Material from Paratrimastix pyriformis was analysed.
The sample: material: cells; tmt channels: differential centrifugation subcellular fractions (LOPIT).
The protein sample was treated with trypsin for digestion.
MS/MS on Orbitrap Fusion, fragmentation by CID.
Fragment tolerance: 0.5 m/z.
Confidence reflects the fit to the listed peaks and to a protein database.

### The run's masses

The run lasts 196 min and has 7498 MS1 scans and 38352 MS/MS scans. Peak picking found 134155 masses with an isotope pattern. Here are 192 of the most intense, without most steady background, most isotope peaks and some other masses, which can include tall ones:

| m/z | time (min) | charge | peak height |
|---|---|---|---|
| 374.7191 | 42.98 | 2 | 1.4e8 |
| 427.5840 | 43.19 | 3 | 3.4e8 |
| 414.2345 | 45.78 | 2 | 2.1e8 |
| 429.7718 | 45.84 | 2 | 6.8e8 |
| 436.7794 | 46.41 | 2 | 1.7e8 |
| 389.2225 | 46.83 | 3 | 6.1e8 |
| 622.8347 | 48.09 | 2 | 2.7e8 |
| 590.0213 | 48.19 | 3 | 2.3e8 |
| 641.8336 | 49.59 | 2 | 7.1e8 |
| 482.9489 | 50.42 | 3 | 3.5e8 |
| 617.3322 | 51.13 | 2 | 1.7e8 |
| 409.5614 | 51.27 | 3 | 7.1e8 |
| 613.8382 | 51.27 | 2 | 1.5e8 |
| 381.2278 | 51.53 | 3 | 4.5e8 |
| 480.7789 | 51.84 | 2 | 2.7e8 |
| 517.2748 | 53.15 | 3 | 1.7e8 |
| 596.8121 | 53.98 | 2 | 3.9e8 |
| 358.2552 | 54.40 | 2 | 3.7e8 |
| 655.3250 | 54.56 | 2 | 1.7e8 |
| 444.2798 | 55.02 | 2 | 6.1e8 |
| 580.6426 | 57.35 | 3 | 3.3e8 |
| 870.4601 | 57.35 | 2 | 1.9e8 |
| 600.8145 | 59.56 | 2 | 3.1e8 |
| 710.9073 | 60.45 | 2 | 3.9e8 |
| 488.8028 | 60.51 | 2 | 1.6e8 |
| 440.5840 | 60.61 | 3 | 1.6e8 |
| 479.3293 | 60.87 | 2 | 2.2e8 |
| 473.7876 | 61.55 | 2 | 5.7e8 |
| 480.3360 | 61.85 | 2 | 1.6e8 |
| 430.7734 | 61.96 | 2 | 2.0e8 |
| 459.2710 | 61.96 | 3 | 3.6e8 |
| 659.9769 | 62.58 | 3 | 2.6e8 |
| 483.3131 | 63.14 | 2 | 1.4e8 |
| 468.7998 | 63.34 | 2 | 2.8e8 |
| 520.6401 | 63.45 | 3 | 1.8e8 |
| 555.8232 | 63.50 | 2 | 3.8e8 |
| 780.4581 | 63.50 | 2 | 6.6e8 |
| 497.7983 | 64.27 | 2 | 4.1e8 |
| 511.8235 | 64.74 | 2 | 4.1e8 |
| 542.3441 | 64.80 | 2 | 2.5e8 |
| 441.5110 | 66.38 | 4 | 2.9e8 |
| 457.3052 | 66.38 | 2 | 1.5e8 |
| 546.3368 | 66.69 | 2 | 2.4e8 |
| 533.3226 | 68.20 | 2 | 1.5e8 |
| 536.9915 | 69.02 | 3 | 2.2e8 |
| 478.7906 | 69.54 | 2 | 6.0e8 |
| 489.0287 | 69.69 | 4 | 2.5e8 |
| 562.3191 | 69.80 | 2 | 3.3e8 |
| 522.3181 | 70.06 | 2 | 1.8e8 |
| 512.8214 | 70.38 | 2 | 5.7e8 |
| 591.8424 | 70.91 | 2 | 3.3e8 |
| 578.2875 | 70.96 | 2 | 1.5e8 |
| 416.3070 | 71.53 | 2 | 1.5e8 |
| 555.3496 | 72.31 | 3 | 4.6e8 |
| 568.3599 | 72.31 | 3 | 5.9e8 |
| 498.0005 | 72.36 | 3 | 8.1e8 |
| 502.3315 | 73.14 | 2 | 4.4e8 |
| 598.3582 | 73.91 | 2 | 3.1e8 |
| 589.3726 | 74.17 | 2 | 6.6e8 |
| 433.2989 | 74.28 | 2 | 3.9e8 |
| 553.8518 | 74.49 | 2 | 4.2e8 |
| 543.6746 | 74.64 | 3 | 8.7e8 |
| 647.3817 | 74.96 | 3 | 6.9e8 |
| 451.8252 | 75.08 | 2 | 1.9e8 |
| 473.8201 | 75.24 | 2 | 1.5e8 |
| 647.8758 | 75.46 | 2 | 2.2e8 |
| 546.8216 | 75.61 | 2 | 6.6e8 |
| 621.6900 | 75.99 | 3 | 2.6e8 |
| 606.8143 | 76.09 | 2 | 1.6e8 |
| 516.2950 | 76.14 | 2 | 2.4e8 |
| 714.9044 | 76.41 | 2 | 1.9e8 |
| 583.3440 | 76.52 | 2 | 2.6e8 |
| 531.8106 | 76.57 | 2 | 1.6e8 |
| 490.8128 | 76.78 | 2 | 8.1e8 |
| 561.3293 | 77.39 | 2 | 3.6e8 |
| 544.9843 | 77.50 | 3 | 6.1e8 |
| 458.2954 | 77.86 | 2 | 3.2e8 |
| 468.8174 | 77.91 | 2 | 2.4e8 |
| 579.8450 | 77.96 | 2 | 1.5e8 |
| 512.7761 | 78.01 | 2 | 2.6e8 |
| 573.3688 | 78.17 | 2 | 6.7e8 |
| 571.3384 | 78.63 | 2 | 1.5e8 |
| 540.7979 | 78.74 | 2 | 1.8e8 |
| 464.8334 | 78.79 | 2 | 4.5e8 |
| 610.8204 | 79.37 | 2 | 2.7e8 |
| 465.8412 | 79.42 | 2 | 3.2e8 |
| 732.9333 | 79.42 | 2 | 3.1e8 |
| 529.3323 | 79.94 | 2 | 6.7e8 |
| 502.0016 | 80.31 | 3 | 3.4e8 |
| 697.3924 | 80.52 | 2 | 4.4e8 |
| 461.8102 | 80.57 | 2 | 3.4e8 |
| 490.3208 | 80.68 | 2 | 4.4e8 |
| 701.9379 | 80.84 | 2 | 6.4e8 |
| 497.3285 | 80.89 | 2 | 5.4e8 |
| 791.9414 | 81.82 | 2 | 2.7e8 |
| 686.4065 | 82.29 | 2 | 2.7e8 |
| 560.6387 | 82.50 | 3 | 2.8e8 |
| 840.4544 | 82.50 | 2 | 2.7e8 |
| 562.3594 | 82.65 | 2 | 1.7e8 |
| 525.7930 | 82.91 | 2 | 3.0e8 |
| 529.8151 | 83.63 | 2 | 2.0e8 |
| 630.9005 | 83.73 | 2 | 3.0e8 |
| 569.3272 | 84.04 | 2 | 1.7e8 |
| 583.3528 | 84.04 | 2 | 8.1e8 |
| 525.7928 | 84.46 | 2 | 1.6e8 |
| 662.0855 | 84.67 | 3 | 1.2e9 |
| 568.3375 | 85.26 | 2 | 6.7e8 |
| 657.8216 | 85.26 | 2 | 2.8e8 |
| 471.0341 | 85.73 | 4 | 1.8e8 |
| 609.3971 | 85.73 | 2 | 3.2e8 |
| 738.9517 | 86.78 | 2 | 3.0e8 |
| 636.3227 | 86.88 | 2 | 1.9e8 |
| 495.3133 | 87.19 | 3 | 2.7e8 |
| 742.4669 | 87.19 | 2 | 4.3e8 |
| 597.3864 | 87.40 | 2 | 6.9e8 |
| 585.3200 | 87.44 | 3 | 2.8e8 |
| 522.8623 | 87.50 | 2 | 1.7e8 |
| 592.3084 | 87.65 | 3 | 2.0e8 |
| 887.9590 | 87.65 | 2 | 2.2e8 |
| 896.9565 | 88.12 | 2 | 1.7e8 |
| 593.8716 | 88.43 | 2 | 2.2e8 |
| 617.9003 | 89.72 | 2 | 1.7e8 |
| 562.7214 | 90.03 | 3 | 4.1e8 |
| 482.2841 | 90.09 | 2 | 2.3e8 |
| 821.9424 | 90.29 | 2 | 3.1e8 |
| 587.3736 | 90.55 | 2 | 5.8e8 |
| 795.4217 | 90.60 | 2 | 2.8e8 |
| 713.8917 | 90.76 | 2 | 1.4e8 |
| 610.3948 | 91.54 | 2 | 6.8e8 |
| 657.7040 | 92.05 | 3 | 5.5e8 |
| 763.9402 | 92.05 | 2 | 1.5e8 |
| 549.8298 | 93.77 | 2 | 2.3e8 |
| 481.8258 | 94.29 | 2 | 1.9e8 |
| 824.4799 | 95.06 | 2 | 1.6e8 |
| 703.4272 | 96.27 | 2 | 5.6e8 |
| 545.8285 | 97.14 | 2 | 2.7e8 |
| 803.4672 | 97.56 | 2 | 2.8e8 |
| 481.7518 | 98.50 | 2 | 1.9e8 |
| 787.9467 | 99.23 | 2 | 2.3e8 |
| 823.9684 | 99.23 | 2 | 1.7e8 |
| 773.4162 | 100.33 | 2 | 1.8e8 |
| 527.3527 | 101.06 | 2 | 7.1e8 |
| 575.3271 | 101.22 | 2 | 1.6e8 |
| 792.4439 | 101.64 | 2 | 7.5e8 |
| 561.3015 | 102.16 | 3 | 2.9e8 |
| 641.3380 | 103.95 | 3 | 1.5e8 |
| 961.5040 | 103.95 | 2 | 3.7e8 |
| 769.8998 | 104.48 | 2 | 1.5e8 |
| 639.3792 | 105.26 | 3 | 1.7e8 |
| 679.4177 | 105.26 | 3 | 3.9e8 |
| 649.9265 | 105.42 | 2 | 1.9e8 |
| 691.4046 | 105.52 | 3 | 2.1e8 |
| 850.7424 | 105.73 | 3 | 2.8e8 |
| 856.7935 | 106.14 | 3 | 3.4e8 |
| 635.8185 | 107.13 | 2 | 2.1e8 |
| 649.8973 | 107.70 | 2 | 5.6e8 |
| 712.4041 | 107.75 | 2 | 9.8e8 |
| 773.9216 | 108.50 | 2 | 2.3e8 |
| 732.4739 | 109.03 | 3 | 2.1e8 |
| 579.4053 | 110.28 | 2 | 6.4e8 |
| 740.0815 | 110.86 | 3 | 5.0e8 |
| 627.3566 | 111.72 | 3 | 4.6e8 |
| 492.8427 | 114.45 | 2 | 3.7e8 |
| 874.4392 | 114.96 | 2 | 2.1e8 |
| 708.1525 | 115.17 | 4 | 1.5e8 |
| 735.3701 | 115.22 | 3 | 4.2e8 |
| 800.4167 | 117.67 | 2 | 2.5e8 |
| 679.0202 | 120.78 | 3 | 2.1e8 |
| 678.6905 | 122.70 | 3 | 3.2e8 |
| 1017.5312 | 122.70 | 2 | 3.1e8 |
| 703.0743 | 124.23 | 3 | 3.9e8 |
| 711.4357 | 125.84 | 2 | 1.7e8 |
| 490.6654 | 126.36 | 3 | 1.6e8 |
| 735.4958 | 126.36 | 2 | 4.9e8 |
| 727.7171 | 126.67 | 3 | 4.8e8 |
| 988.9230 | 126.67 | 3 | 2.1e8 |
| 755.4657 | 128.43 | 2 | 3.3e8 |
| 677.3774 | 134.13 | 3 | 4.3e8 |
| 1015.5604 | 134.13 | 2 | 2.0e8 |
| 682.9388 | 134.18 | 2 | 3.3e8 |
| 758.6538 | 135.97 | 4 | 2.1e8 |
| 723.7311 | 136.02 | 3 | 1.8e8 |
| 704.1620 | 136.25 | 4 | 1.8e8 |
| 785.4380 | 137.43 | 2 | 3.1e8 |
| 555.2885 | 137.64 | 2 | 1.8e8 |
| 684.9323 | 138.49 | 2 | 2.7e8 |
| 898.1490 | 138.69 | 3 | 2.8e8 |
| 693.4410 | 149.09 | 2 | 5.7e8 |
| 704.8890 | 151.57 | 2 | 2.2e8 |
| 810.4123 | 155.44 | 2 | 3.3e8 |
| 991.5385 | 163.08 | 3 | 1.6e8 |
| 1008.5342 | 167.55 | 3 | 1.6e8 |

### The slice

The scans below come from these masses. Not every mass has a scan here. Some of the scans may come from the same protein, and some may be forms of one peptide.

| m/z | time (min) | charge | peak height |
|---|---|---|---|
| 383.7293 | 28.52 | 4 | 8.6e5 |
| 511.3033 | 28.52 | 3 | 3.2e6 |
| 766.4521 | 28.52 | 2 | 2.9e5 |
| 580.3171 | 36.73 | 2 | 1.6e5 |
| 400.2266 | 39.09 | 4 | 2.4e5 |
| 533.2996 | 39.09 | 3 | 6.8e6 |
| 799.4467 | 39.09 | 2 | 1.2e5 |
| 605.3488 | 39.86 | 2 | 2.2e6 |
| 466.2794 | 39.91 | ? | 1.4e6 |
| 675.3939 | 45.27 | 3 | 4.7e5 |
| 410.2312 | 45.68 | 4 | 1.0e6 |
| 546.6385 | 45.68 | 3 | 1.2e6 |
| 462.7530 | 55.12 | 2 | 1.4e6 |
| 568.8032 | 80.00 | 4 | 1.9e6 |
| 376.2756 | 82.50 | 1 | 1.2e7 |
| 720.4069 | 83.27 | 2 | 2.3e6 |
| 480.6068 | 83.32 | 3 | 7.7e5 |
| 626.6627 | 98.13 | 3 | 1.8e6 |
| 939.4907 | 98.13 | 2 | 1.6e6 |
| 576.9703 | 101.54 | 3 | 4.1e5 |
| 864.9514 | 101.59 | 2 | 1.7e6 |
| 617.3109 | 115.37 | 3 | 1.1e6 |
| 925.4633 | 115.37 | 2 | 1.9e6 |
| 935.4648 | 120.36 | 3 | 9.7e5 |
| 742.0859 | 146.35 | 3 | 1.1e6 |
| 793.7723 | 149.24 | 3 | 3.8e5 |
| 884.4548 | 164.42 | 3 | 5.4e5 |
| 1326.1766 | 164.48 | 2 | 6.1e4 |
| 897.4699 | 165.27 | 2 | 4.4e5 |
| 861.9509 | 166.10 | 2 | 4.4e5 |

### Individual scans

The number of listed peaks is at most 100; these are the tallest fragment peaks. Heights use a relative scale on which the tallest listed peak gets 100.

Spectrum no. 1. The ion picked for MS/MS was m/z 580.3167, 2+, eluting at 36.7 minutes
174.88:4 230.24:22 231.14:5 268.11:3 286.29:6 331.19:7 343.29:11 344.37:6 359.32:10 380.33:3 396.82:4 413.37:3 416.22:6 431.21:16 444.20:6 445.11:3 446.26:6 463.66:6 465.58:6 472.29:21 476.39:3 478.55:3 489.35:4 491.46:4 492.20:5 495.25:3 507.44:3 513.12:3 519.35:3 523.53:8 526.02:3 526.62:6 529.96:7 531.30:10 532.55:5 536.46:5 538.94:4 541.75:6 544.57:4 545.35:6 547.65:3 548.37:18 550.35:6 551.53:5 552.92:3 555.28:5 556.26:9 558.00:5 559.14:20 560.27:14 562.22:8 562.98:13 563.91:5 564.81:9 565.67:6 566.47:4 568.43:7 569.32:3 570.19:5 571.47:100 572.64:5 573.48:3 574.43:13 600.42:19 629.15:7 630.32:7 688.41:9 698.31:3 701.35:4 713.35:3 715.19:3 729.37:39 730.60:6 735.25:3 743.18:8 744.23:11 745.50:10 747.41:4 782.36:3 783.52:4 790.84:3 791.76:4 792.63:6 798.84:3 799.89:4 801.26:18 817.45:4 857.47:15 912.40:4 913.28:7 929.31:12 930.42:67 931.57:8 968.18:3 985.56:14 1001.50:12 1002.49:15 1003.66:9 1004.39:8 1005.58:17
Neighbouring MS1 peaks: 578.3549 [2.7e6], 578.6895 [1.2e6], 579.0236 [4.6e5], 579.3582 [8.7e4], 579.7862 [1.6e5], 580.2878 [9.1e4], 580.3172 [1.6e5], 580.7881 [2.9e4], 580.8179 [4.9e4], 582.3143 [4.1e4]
Labelled peaks:
y3: 431.21
y4: 560.27
y5: 688.41
b1: 359.32
b2: 472.29
b3: 600.42
b4: 729.37
b5: 857.47
b6: 985.56
a1: 331.19
a2: 444.20
p-H2O(2+): 571.47
Ranked matches:
1. [TMT6plex]-ELQEQQR (likely)
From: Uncharacterized protein (PAPYR_9716, A0ABQ8UCF6), if the peptide is right

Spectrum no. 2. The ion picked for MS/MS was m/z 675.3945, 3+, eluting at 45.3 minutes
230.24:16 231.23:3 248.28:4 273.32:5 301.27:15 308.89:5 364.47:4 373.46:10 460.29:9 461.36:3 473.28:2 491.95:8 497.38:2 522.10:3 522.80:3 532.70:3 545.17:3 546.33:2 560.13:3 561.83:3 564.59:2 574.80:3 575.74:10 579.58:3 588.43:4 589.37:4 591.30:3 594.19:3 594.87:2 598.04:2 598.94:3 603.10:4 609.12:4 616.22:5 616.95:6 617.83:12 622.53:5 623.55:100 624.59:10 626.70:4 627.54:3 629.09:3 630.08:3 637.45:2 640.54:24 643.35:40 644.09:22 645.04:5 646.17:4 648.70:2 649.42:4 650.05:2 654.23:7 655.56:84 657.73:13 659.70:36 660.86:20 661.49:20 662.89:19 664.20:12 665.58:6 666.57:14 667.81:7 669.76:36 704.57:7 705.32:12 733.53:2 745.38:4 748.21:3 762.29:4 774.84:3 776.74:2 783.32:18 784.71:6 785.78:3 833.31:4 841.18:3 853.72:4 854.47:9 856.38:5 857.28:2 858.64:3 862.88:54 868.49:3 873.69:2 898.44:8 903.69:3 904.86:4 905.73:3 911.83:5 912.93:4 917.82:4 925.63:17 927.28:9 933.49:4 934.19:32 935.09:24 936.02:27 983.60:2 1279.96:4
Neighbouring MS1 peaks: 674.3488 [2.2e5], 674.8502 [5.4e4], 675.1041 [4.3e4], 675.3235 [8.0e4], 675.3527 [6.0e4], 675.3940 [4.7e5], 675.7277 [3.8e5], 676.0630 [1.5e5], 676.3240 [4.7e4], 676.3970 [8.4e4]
Labelled peaks:
y4: 460.29
y5: 616.22
y6: 745.38
y6(2+): 373.46
y8(2+): 473.28
y13(2+): 862.88
b1: 301.27
b3: 497.38
b5(2+): 491.95
b8(2+): 640.54
b9(2+): 705.32
b10(2+): 783.32
b13(2+): 925.63
b7(2+) or y13(3+): 575.74
p-H2O(3+): 669.76
y4 M+1: 461.36
Ranked matches:
1. [TMT6plex]-APVQK[TMT6plex]PAEERPTSR (likely)
From: FHA domain-containing protein (PAPYR_6837, A0ABQ8UE90), if the peptide is right

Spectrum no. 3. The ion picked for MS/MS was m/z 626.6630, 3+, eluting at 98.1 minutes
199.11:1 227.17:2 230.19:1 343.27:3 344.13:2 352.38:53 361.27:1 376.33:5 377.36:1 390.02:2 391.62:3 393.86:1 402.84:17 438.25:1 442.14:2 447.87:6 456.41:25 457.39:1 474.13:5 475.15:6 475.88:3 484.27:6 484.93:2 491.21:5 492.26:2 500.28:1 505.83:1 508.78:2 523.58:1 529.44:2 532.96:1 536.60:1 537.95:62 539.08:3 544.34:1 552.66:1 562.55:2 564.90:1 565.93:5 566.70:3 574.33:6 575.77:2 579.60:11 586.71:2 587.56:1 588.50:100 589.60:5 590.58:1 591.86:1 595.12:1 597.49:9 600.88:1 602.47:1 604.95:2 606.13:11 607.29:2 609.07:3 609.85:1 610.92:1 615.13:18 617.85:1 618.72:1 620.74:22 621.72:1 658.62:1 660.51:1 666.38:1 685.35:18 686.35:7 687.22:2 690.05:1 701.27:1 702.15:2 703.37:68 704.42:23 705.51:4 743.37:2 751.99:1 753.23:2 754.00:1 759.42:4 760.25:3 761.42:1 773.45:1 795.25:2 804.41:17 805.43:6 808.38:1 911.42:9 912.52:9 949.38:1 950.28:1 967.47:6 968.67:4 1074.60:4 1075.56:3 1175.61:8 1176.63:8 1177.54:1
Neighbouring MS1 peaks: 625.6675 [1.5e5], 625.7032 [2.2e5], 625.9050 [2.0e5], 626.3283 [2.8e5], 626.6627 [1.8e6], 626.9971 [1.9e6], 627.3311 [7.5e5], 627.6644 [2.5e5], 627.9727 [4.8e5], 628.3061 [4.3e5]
Labelled peaks:
y1: 376.33
y2: 491.21
y3: 606.13
y4: 703.37
y4(2+): 352.38
y5: 804.41
y5(2+): 402.84
y6: 967.47
y6(2+): 484.27
y8(2+): 597.49
y11(2+): 759.42
b6: 911.42
b6(2+): 456.41
b7: 1074.60
b7(2+): 537.95
b8: 1175.61
b8(2+): 588.50
p-H2O(3+): 620.74
y1 M+1: 377.36
y2 M+1: 492.26
y3 M+1: 607.29
y4 M+1: 704.42
y5 M+1: 805.43
y6 M+1: 968.67
b7 M+1: 1075.56
Ranked matches:
1. [TMT6plex]-MIPNPEYTPDDK[TMT6plex] (near certain)
From: Calnexin 1 (PAPYR_8154, A0ABQ8UFE8)

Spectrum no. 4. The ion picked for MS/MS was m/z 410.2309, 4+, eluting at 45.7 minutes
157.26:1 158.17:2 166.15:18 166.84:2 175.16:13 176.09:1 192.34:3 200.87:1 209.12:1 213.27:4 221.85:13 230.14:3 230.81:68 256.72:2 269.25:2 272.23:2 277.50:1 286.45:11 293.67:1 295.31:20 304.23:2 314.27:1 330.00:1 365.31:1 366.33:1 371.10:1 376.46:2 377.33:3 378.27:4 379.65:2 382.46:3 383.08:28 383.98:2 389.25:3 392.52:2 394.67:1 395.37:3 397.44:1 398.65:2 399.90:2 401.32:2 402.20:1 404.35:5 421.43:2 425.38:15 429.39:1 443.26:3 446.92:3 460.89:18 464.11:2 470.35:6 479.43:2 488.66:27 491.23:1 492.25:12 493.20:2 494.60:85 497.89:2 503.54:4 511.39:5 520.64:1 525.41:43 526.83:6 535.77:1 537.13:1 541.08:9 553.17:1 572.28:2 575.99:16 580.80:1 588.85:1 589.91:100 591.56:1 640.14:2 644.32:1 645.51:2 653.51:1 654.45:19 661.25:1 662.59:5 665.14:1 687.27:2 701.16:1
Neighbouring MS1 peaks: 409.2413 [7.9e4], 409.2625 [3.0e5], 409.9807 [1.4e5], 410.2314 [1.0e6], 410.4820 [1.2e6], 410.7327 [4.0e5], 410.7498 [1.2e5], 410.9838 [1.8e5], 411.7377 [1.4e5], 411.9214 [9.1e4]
Labelled peaks:
y1: 175.16
y2(2+): 166.15
y3(2+): 230.81
y4(2+): 295.31
y6(2+): 395.37
y7(3+): 383.08
b1: 377.33
b2: 492.25
b3(2+): 425.38
b4(2+): 460.89
b5(2+): 525.41
b6(2+): 589.91
b7(2+): 654.45
b8(3+): 488.66
y3-NH3: 443.26
b2 M+1: 493.20
Ranked matches:
1. [TMT6plex]-FDK[TMT6plex]AEEERR (very likely)
From: Calnexin 1 (PAPYR_8154, A0ABQ8UFE8)

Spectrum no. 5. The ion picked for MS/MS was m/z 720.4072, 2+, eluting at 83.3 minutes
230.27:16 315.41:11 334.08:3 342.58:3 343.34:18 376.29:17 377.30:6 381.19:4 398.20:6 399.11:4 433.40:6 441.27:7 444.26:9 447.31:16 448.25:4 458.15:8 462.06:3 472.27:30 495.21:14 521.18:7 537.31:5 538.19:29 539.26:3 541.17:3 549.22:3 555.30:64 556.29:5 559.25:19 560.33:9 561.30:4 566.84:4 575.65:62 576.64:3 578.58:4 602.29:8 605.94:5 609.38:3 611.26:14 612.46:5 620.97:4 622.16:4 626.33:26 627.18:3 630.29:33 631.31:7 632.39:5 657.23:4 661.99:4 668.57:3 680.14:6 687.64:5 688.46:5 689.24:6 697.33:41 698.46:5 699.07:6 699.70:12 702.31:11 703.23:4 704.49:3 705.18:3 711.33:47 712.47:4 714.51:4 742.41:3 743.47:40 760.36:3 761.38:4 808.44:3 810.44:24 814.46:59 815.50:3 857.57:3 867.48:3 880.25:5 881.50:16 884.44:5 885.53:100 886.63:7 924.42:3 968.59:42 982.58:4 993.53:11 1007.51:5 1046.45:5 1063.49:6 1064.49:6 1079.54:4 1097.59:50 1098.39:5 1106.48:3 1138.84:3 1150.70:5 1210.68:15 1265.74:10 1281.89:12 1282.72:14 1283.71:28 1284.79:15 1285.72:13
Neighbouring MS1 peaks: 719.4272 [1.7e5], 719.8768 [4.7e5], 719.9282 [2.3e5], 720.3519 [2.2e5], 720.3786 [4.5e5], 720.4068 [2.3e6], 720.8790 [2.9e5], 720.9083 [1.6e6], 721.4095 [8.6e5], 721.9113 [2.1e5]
Labelled peaks:
y4: 458.15
y5: 555.30
y6: 626.33
y7: 697.33
y8: 810.44
y9: 881.50
y10: 968.59
y11: 1097.59
b1: 343.34
b2: 472.27
b3: 559.25
b4: 630.29
b5: 743.47
b6: 814.46
b7: 885.53
b8: 982.58
b11: 1265.74
y5-H2O: 537.31
y5-NH3: 538.19
y6-NH3: 609.38
b7-H2O: 867.48
a2: 444.26
a4: 602.29
a7: 857.57
p-H2O(2+): 711.33
y5-NH3 M+1: 539.26
y5 M+1: 556.29
b3 M+1: 560.33
y6 M+1: 627.18
b4 M+1: 631.31
y7 M+1: 698.46
b6 M+1: 815.50
b7 M+1: 886.63
y11 M+1: 1098.39
Ranked matches:
1. [TMT6plex]-LESAIAAPPGER (near certain)
From: Ubiquitin-like domain-containing protein (PAPYR_2229, A0ABQ8US81)

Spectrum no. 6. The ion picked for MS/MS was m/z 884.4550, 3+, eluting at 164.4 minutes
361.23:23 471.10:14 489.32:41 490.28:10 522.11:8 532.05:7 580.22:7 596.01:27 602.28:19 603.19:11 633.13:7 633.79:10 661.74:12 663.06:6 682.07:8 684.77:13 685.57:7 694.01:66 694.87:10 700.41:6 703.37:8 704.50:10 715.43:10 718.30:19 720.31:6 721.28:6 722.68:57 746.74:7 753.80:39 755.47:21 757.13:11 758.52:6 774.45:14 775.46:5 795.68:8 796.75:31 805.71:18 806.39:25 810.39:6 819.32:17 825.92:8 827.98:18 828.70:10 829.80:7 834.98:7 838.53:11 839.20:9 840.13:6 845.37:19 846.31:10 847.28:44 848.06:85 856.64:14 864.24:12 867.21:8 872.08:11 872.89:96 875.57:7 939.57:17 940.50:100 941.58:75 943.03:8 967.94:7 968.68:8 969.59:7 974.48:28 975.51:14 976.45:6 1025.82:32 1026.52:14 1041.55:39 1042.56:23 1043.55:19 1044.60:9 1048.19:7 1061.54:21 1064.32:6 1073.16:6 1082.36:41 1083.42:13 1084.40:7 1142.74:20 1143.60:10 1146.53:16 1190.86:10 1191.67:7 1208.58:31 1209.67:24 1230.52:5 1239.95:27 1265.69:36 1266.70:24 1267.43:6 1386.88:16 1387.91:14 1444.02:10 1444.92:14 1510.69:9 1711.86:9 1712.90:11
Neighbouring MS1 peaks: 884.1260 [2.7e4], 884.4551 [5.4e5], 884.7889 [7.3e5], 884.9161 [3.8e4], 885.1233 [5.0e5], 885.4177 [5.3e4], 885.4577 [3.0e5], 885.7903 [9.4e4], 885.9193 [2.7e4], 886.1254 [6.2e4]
Labelled peaks:
y2: 361.23
y3: 489.32
y4: 602.28
y5: 715.43
y7: 940.50
y8: 1041.55
y9: 1142.74
y11: 1386.88
y11(2+): 694.01
y12(2+): 722.68
y16(2+): 939.57
b4: 703.37
b5: 774.45
b6: 845.37
b7: 974.48
b8: 1061.54
b9: 1208.58
b10: 1265.69
b10(2+): 633.79
b11(2+): 682.07
b12(2+): 755.47
b14: 1711.86
b14(2+): 856.64
b17(2+): 1025.82
b18(2+): 1082.36
b13-H2O(2+): 796.75
b14-H2O(2+): 847.28
b18-H2O(2+): 1073.16
y3 M+1: 490.28
b5 M+1: 775.46
b6 M+1: 846.31
y7 M+1: 941.58
b7 M+1: 975.51
y8 M+1: 1042.56
y9 M+1: 1143.60
b9 M+1: 1209.67
b10 M+1: 1266.70
y11 M+1: 1387.91
b14 M+1: 1712.90
Ranked matches:
1. [TMT6plex]-WTADAAESFGPFTTPQLLQWR (near certain)
From: GYF domain-containing protein (PAPYR_3876, A0ABQ8ULS8)

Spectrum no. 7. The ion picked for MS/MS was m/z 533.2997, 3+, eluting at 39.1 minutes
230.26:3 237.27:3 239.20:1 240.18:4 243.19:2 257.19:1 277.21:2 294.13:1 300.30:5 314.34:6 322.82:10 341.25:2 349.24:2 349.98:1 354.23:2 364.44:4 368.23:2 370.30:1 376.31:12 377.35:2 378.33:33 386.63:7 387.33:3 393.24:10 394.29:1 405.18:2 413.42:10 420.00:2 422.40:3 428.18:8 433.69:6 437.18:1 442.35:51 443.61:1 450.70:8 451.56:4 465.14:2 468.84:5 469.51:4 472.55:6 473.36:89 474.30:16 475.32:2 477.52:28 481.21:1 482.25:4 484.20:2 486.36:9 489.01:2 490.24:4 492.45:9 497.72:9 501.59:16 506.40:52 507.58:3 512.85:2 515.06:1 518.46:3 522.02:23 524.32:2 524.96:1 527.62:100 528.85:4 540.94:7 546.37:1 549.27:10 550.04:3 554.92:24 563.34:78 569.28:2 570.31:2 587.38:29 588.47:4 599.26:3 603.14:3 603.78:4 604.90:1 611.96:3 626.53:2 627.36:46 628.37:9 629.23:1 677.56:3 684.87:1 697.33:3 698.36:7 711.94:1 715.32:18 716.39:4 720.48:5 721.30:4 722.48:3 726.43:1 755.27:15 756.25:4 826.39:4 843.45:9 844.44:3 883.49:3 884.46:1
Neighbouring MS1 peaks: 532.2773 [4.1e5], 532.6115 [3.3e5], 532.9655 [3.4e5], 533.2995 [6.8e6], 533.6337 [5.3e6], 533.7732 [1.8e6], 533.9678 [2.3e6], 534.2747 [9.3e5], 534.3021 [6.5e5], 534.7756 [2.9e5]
Labelled peaks:
y1: 376.31
y2: 473.36
y3: 587.38
y4: 715.32
y5: 843.45
y5(2+): 422.40
y6(2+): 486.36
y7(2+): 554.92
b1: 393.24
b2: 490.24
b3: 627.36
b4: 755.27
b4(2+): 378.33
b5: 883.49
b5(2+): 442.35
b6(2+): 506.40
b7(2+): 563.34
b8(2+): 611.96
b6-NH3(2+) or b6-H2O(2+): 497.72
p-H2O(3+): 527.62
y1 M+1: 377.35
b1 M+1: 394.29
y2 M+1: 474.30
y3 M+1: 588.47
b3 M+1: 628.37
y4 M+1: 716.39
b4 M+1: 756.25
y5 M+1: 844.44
b5 M+1: 884.46
Ranked matches:
1. [TMT6plex]-YPHQQQNPK[TMT6plex] (near certain)
From: CUB domain-containing protein (PAPYR_7798, A0ABQ8UGP8)

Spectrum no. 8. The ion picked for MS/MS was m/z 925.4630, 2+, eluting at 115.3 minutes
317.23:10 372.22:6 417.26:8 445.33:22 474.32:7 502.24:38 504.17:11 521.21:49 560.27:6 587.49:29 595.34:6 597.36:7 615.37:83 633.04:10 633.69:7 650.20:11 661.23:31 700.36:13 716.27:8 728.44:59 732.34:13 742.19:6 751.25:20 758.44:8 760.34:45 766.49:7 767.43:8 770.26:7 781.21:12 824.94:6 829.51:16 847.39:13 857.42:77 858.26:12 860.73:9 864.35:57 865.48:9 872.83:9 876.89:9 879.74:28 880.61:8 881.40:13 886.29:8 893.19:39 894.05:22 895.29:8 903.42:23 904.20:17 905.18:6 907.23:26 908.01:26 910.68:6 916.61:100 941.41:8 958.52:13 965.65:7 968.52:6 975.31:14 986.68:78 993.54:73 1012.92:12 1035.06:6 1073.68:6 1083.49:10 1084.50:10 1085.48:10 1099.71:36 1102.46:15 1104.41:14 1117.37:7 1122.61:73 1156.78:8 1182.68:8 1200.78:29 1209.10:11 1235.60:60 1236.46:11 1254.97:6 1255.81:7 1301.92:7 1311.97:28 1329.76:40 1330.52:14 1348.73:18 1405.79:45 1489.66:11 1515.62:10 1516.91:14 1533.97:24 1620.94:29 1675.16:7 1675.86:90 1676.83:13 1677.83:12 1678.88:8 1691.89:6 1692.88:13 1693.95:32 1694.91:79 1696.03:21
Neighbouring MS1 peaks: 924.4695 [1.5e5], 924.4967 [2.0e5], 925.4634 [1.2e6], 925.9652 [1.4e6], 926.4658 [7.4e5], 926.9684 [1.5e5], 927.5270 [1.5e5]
Labelled peaks:
y4: 521.21
y5: 650.20
y6: 751.25
y7: 864.35
y8: 993.54
y9: 1122.61
y10: 1235.60
y11: 1348.73
y12: 1405.79
y13: 1533.97
y13(2+): 767.43
b1: 317.23
b2: 445.33
b3: 502.24
b4: 615.37
b5: 728.44
b6: 857.42
b7: 986.68
b8: 1099.71
b9: 1200.78
b10: 1329.76
b11: 1489.66
b13: 1675.86
y4-NH3: 504.17
y7-NH3: 847.39
y13-H2O(2+): 758.44
b4-H2O: 597.36
b7-H2O: 968.52
b9-H2O: 1182.68
a2: 417.26
a3: 474.32
a4: 587.49
a5: 700.36
a6: 829.51
p-H2O(2+): 916.61
b6 M+1: 858.26
y7 M+1: 865.48
y10 M+1: 1236.46
b13 M+1: 1676.83
Ranked matches:
1. [TMT6plex]-SQGLIEELTEC[Carbamidomethyl]ADR (near certain)
From: GYF domain-containing protein (PAPYR_3876, A0ABQ8ULS8)

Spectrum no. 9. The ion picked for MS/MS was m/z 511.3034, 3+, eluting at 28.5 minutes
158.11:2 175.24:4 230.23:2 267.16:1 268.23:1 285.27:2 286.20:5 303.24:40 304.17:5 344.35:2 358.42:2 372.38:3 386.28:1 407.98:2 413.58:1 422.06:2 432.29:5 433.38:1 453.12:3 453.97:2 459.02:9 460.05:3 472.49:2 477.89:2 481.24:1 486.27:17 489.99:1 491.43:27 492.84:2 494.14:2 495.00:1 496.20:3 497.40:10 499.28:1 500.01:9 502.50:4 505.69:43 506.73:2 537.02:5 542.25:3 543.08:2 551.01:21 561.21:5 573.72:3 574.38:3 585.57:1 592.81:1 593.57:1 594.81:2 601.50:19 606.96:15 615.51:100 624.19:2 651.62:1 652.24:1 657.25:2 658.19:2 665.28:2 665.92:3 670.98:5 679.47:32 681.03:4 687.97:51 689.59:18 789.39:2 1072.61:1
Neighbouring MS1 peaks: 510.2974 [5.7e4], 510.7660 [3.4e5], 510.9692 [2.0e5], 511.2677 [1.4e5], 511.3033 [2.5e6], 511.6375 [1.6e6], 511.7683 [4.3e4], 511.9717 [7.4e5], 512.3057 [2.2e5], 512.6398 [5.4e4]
Labelled peaks:
y1: 175.24
y2: 303.24
y3: 432.29
y4: 561.21
y7(2+): 573.72
b2(2+): 372.38
b3(2+): 422.06
b4(2+): 486.27
b5(2+): 551.01
b6(2+): 615.51
b7(2+): 679.47
y2-H2O: 285.27
y2-NH3: 286.20
a1: 358.42
p-H2O(3+): 505.69
y3 M+1: 433.38
Ranked matches:
1. [TMT6plex]-RK[TMT6plex]VEEEQR (near certain)
From: Calnexin 1 (PAPYR_8154, A0ABQ8UFE8)

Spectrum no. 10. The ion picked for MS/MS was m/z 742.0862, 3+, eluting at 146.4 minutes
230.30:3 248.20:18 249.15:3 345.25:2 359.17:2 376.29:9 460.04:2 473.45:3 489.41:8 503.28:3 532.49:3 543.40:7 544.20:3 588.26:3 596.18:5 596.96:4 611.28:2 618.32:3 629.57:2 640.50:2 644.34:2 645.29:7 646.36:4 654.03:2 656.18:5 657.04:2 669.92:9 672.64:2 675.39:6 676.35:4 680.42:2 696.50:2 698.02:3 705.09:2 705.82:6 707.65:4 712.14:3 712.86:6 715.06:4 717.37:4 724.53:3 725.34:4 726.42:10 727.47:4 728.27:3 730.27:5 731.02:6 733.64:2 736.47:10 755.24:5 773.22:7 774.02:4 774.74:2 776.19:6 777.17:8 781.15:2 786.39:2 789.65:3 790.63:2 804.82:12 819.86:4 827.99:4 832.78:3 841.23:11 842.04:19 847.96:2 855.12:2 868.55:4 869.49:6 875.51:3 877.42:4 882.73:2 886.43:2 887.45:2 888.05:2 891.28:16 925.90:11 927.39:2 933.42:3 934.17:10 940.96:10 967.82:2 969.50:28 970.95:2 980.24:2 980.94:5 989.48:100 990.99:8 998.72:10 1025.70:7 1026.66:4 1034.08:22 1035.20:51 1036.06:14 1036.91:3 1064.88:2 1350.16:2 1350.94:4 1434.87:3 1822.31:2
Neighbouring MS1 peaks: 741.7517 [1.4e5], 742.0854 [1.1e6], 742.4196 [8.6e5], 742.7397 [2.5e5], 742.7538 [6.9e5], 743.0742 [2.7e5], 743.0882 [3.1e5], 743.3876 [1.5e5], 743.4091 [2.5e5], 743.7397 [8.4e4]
Labelled peaks: nothing assigned
Ranked matches: unassigned

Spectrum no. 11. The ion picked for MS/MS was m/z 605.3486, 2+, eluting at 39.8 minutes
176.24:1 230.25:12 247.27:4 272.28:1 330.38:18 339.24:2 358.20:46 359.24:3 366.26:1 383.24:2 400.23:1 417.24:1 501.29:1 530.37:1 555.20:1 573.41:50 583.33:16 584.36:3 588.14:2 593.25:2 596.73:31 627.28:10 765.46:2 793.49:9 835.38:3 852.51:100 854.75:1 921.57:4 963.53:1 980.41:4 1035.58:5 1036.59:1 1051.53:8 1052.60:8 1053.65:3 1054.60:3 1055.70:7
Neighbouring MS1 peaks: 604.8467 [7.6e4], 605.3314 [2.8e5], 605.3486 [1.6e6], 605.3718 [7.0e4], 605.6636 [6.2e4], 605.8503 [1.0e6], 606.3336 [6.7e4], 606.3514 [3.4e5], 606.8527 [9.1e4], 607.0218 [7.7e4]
Labelled peaks:
y3: 417.24
y5: 627.28
y7: 852.51
b1: 358.20
b3: 583.33
b5: 793.49
b6: 921.57
b7: 1035.58
y7-NH3: 835.38
a1: 330.38
p-H2O(2+): 596.73
b1 M+1: 359.24
b3 M+1: 584.36
b7 M+1: 1036.59
Ranked matches:
1. [TMT6plex]-QPQPIQNR (near certain)
From: CUB domain-containing protein (PAPYR_7798, A0ABQ8UGP8)

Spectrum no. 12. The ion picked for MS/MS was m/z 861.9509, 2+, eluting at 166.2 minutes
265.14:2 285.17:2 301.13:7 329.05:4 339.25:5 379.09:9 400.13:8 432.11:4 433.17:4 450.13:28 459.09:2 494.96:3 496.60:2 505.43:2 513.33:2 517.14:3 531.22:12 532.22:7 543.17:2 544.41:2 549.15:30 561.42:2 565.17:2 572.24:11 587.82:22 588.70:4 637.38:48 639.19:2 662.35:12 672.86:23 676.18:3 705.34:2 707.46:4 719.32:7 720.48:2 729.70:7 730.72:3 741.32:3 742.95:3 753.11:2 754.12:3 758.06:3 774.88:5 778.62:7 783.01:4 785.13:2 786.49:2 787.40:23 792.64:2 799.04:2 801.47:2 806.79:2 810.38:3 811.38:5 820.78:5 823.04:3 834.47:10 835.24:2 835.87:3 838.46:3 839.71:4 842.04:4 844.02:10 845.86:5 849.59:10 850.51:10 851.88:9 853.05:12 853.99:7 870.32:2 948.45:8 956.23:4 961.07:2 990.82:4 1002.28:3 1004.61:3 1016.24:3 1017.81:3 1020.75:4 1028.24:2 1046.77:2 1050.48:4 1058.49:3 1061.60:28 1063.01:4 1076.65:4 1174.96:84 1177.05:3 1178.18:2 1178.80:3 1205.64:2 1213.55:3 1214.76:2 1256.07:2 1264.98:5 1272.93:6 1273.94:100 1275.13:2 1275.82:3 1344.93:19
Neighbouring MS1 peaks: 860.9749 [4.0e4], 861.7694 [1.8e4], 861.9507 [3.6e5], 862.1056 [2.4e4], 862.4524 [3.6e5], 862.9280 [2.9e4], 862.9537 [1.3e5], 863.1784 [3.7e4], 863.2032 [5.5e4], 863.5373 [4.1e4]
Labelled peaks:
y2: 265.14
y3: 379.09
y4: 450.13
y5: 549.15
y6: 662.35
y9: 1004.61
b1: 301.13
b4: 572.24
b5: 719.32
b6: 834.47
b7: 948.45
b8: 1061.60
b9: 1174.96
b10: 1273.94
b11: 1344.93
y5-H2O: 531.22
p-H2O(2+): 853.05
b5 M+1: 720.48
b10 M+1: 1275.13
Ranked matches:
1. [TMT6plex]-AGTIFDNIIVANDM (near certain)
From: Calnexin 1 (PAPYR_8154, A0ABQ8UFE8)

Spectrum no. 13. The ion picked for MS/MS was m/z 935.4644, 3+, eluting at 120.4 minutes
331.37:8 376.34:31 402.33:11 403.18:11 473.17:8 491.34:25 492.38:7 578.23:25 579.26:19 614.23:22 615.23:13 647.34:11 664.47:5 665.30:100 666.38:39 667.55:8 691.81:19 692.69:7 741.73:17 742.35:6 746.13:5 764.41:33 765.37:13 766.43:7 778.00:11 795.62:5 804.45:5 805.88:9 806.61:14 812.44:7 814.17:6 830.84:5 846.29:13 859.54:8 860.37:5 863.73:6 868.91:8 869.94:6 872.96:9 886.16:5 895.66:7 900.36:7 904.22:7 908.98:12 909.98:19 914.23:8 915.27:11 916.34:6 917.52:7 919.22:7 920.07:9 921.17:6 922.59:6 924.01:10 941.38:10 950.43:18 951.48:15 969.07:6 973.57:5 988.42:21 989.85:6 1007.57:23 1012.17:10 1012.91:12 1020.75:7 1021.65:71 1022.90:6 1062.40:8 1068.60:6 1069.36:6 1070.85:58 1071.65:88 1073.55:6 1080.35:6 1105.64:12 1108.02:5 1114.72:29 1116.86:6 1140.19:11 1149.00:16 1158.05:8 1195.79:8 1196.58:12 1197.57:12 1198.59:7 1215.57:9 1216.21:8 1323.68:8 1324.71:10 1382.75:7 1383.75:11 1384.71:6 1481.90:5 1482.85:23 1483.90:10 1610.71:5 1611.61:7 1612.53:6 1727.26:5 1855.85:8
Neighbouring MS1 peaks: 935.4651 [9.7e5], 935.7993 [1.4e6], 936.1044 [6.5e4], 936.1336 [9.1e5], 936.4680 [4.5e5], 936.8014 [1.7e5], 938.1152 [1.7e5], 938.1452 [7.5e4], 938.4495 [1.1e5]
Labelled peaks:
y1: 376.34
y2: 491.34
y3: 578.23
y4: 665.30
y5: 764.41
y6: 950.43
y9: 1323.68
y12(2+): 868.91
b2: 402.33
b4: 614.23
b6: 812.44
b8: 1068.60
b9: 1196.58
b10: 1382.75
b10(2+): 691.81
b11: 1481.90
b11(2+): 741.73
b12: 1610.71
b12(2+): 805.88
b16(2+): 1070.85
y2-H2O: 473.17
y4-H2O: 647.34
y7-NH3: 1062.40
y13-H2O(2+): 924.01
b15-H2O(2+): 1012.17
y2 M+1: 492.38
y4 M+1: 666.38
y5 M+1: 765.37
Ranked matches:
1. [TMT6plex]-TAPDPTQQQWVEDEWVSSDK[TMT6plex] (near certain)
From: GYF domain-containing protein (PAPYR_3876, A0ABQ8ULS8)

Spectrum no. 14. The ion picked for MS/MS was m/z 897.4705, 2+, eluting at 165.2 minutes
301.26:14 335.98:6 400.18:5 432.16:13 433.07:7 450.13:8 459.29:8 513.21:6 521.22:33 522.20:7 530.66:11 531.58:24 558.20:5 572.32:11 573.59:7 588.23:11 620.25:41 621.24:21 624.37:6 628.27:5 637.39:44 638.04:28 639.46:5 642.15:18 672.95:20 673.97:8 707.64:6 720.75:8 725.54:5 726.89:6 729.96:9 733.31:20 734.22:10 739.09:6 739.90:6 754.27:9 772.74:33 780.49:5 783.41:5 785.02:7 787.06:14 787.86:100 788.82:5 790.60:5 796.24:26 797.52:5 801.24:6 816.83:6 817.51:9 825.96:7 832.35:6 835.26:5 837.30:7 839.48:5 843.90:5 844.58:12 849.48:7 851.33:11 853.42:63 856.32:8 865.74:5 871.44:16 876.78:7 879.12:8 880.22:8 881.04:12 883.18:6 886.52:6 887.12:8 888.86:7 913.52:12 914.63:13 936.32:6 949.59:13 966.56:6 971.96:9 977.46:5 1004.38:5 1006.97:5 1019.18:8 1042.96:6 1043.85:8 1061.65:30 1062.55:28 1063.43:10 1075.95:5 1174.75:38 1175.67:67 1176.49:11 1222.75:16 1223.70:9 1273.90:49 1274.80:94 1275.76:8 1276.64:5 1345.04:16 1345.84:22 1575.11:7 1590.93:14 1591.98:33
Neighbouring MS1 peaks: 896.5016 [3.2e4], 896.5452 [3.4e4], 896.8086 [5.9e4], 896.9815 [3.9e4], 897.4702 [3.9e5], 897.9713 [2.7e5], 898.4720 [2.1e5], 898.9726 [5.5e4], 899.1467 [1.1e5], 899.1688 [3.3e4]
Relative to scan 12, the neutral mass is about 71.04 Da heavier. Shared peaks include scan 12's b1, b4, b8, b9, b10 and b11. Shifted by that mass: scan 12's y2 to 335.98 (y3 here), y3 to 450.13 (y4 here), y4 to 521.22 (y5 here), y5 to 620.25 (y6 here), y6 to 733.31 (y7 here).
Labelled peaks:
y3: 335.98
y4: 450.13
y5: 521.22
y6: 620.25
y7: 733.31
y11: 1222.75
b1: 301.26
b3: 459.29
b4: 572.32
b8: 1061.65
b9: 1174.75
b10: 1273.90
b11: 1345.04
y4-H2O: 432.16
y5 M+1: 522.20
y6 M+1: 621.24
y7 M+1: 734.22
y11 M+1: 1223.70
Ranked matches:
1. [TMT6plex]-AGTIFDNIIVANDMA (near certain)
From: Calnexin 1 (PAPYR_8154, A0ABQ8UFE8)

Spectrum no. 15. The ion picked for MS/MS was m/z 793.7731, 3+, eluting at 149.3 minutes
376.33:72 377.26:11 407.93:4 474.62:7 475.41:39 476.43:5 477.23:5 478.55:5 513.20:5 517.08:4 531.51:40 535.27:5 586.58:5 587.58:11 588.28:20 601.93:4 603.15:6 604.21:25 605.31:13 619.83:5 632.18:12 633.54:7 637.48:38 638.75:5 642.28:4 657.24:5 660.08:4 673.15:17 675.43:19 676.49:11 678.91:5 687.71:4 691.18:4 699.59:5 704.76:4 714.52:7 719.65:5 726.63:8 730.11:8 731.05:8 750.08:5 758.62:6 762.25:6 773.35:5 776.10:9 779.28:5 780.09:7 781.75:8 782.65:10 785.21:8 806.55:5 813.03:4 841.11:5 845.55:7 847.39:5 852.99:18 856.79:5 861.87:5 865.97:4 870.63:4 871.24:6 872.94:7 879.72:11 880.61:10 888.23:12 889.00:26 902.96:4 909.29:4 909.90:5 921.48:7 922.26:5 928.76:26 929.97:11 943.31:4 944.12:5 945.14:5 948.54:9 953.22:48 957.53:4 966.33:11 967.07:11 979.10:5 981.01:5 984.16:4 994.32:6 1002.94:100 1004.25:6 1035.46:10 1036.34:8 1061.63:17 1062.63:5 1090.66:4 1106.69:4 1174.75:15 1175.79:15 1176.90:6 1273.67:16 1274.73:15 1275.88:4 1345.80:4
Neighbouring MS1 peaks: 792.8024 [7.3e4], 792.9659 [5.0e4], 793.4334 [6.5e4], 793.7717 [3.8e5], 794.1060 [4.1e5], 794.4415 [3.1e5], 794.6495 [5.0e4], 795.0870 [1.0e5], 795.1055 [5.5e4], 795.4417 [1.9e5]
Compared with scan 14, the neutral mass is about 585.37 Da heavier. The peaks in common include that scan's b8, b9 and b10. Shifted by that mass: that scan's y3 to 921.48 (y6 here), y4 to 1035.46 (y7 here), y5 to 1106.69 (y8 here).
Labelled peaks:
y1: 376.33
y2: 475.41
y4: 675.43
y5: 806.55
y6: 921.48
y7: 1035.46
y8: 1106.69
y10(2+): 660.08
b7: 948.54
b8: 1061.63
b8(2+): 531.51
b9: 1174.75
b9(2+): 588.28
b10: 1273.67
b10(2+): 637.48
b11(2+): 673.15
b14(2+): 852.99
b16(2+): 953.22
b17(2+): 1002.94
b15-H2O(2+): 879.72
y1 M+1: 377.26
y2 M+1: 476.43
y7 M+1: 1036.34
b8 M+1: 1062.63
b10 M+1: 1274.73
Ranked matches:
1. [TMT6plex]-AGTIFDNIIVANDMAEVK[TMT6plex] (near certain)
From: Calnexin 1 (PAPYR_8154, A0ABQ8UFE8)

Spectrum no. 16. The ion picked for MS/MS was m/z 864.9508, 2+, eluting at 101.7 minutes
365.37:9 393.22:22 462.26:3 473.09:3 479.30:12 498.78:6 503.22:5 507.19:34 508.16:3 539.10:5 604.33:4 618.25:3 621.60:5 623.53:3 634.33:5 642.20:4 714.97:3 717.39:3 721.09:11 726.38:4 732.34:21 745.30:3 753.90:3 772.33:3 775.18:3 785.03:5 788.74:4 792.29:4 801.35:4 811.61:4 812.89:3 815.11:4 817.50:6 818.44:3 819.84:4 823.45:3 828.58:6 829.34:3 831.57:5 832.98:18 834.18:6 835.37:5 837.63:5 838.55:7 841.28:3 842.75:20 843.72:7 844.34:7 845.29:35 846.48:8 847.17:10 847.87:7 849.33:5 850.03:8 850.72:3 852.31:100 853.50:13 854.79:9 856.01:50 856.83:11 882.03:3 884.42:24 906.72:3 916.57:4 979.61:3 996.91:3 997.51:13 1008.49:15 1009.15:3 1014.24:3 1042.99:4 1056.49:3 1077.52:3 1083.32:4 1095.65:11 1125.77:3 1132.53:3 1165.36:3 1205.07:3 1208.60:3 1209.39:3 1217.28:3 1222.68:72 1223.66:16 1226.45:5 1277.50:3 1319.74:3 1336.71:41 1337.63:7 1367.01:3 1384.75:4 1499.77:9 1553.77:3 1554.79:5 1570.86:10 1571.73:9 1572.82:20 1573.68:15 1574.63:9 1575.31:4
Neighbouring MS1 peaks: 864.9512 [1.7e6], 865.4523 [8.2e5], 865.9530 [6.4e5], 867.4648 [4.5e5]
Labelled peaks:
y5: 503.22
y6: 634.33
y7: 721.09
y8: 884.42
y9: 997.51
y11: 1222.68
y12: 1336.71
b1: 393.22
b2: 507.19
b3: 604.33
b4: 732.34
b5: 845.29
b6: 1008.49
b7: 1095.65
b8: 1226.45
b10: 1384.75
b12: 1554.79
b5-NH3: 828.58
b7-H2O: 1077.52
b8-H2O: 1208.60
a1: 365.37
a2: 479.30
a5: 817.50
p-H2O(2+): 856.01
b2 M+1: 508.16
b5 M+1: 846.48
y11 M+1: 1223.66
y12 M+1: 1337.63
Ranked matches:
1. [TMT6plex]-YNPQIYSMGTLGR (near certain)
From: Ubiquitin thioesterase OTU1 (PAPYR_8426, A0ABQ8UAQ2)

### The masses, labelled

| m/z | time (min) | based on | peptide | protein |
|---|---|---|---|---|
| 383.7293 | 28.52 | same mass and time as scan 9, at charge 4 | [TMT6plex]-RK[TMT6plex]VEEEQR | Calnexin 1 (A0ABQ8UFE8) |
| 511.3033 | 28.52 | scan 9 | [TMT6plex]-RK[TMT6plex]VEEEQR | Calnexin 1 (A0ABQ8UFE8) |
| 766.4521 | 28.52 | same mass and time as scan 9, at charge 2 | [TMT6plex]-RK[TMT6plex]VEEEQR | Calnexin 1 (A0ABQ8UFE8) |
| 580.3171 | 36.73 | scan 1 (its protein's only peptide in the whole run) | [TMT6plex]-ELQEQQR (uncertain) | Uncharacterized protein (A0ABQ8UCF6), if the peptide is right (rests on one peptide) |
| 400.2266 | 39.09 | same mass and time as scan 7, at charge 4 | [TMT6plex]-YPHQQQNPK[TMT6plex] | CUB domain-containing protein (A0ABQ8UGP8) |
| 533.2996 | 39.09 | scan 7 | [TMT6plex]-YPHQQQNPK[TMT6plex] | CUB domain-containing protein (A0ABQ8UGP8) |
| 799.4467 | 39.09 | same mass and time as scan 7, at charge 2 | [TMT6plex]-YPHQQQNPK[TMT6plex] | CUB domain-containing protein (A0ABQ8UGP8) |
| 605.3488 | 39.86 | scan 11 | [TMT6plex]-QPQPIQNR | CUB domain-containing protein (A0ABQ8UGP8) |
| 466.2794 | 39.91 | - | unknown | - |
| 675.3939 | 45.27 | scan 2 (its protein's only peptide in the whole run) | [TMT6plex]-APVQK[TMT6plex]PAEERPTSR (uncertain) | FHA domain-containing protein (A0ABQ8UE90), if the peptide is right (rests on one peptide) |
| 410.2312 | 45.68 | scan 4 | [TMT6plex]-FDK[TMT6plex]AEEERR | Calnexin 1 (A0ABQ8UFE8) |
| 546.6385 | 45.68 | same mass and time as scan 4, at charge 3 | [TMT6plex]-FDK[TMT6plex]AEEERR | Calnexin 1 (A0ABQ8UFE8) |
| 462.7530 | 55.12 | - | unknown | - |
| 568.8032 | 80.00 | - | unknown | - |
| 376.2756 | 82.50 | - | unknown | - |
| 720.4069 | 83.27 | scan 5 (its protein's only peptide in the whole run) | [TMT6plex]-LESAIAAPPGER | Ubiquitin-like domain-containing protein (A0ABQ8US81) (rests on one peptide) |
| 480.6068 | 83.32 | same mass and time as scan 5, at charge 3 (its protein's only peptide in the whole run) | [TMT6plex]-LESAIAAPPGER | Ubiquitin-like domain-containing protein (A0ABQ8US81) (rests on one peptide) |
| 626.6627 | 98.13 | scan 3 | [TMT6plex]-MIPNPEYTPDDK[TMT6plex] | Calnexin 1 (A0ABQ8UFE8) |
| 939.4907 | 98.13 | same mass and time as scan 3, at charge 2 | [TMT6plex]-MIPNPEYTPDDK[TMT6plex] | Calnexin 1 (A0ABQ8UFE8) |
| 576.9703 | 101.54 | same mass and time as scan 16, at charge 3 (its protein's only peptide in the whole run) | [TMT6plex]-YNPQIYSMGTLGR | Ubiquitin thioesterase OTU1 (A0ABQ8UAQ2) (rests on one peptide) |
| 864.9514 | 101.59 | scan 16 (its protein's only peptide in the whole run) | [TMT6plex]-YNPQIYSMGTLGR | Ubiquitin thioesterase OTU1 (A0ABQ8UAQ2) (rests on one peptide) |
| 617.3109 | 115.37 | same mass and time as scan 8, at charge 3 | [TMT6plex]-SQGLIEELTEC[Carbamidomethyl]ADR | GYF domain-containing protein (A0ABQ8ULS8) |
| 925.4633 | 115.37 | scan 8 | [TMT6plex]-SQGLIEELTEC[Carbamidomethyl]ADR | GYF domain-containing protein (A0ABQ8ULS8) |
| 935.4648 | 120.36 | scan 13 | [TMT6plex]-TAPDPTQQQWVEDEWVSSDK[TMT6plex] | GYF domain-containing protein (A0ABQ8ULS8) |
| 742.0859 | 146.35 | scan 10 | unknown | - |
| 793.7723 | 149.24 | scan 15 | [TMT6plex]-AGTIFDNIIVANDMAEVK[TMT6plex] | Calnexin 1 (A0ABQ8UFE8) |
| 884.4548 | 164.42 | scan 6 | [TMT6plex]-WTADAAESFGPFTTPQLLQWR | GYF domain-containing protein (A0ABQ8ULS8) |
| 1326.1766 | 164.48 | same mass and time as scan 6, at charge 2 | [TMT6plex]-WTADAAESFGPFTTPQLLQWR | GYF domain-containing protein (A0ABQ8ULS8) |
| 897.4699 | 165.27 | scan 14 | [TMT6plex]-AGTIFDNIIVANDMA | Calnexin 1 (A0ABQ8UFE8) |
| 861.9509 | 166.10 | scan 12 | [TMT6plex]-AGTIFDNIIVANDM | Calnexin 1 (A0ABQ8UFE8) |

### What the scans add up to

- Scans 3, 4, 9, 12, 14 and 15: 6 peptides of Calnexin 1 (PAPYR_8154, A0ABQ8UFE8). These scans cover residues 332-343, 362-379 and 397-412 of its 877 residues.
- Scans 6, 8 and 13: 3 peptides of GYF domain-containing protein (PAPYR_3876, A0ABQ8ULS8). These scans cover residues 386-399, 464-484 and 504-523 of its 534 residues.
- Scans 7 and 11: 2 peptides of CUB domain-containing protein (PAPYR_7798, A0ABQ8UGP8). These scans cover residues 754-762 and 844-851 of its 1033 residues.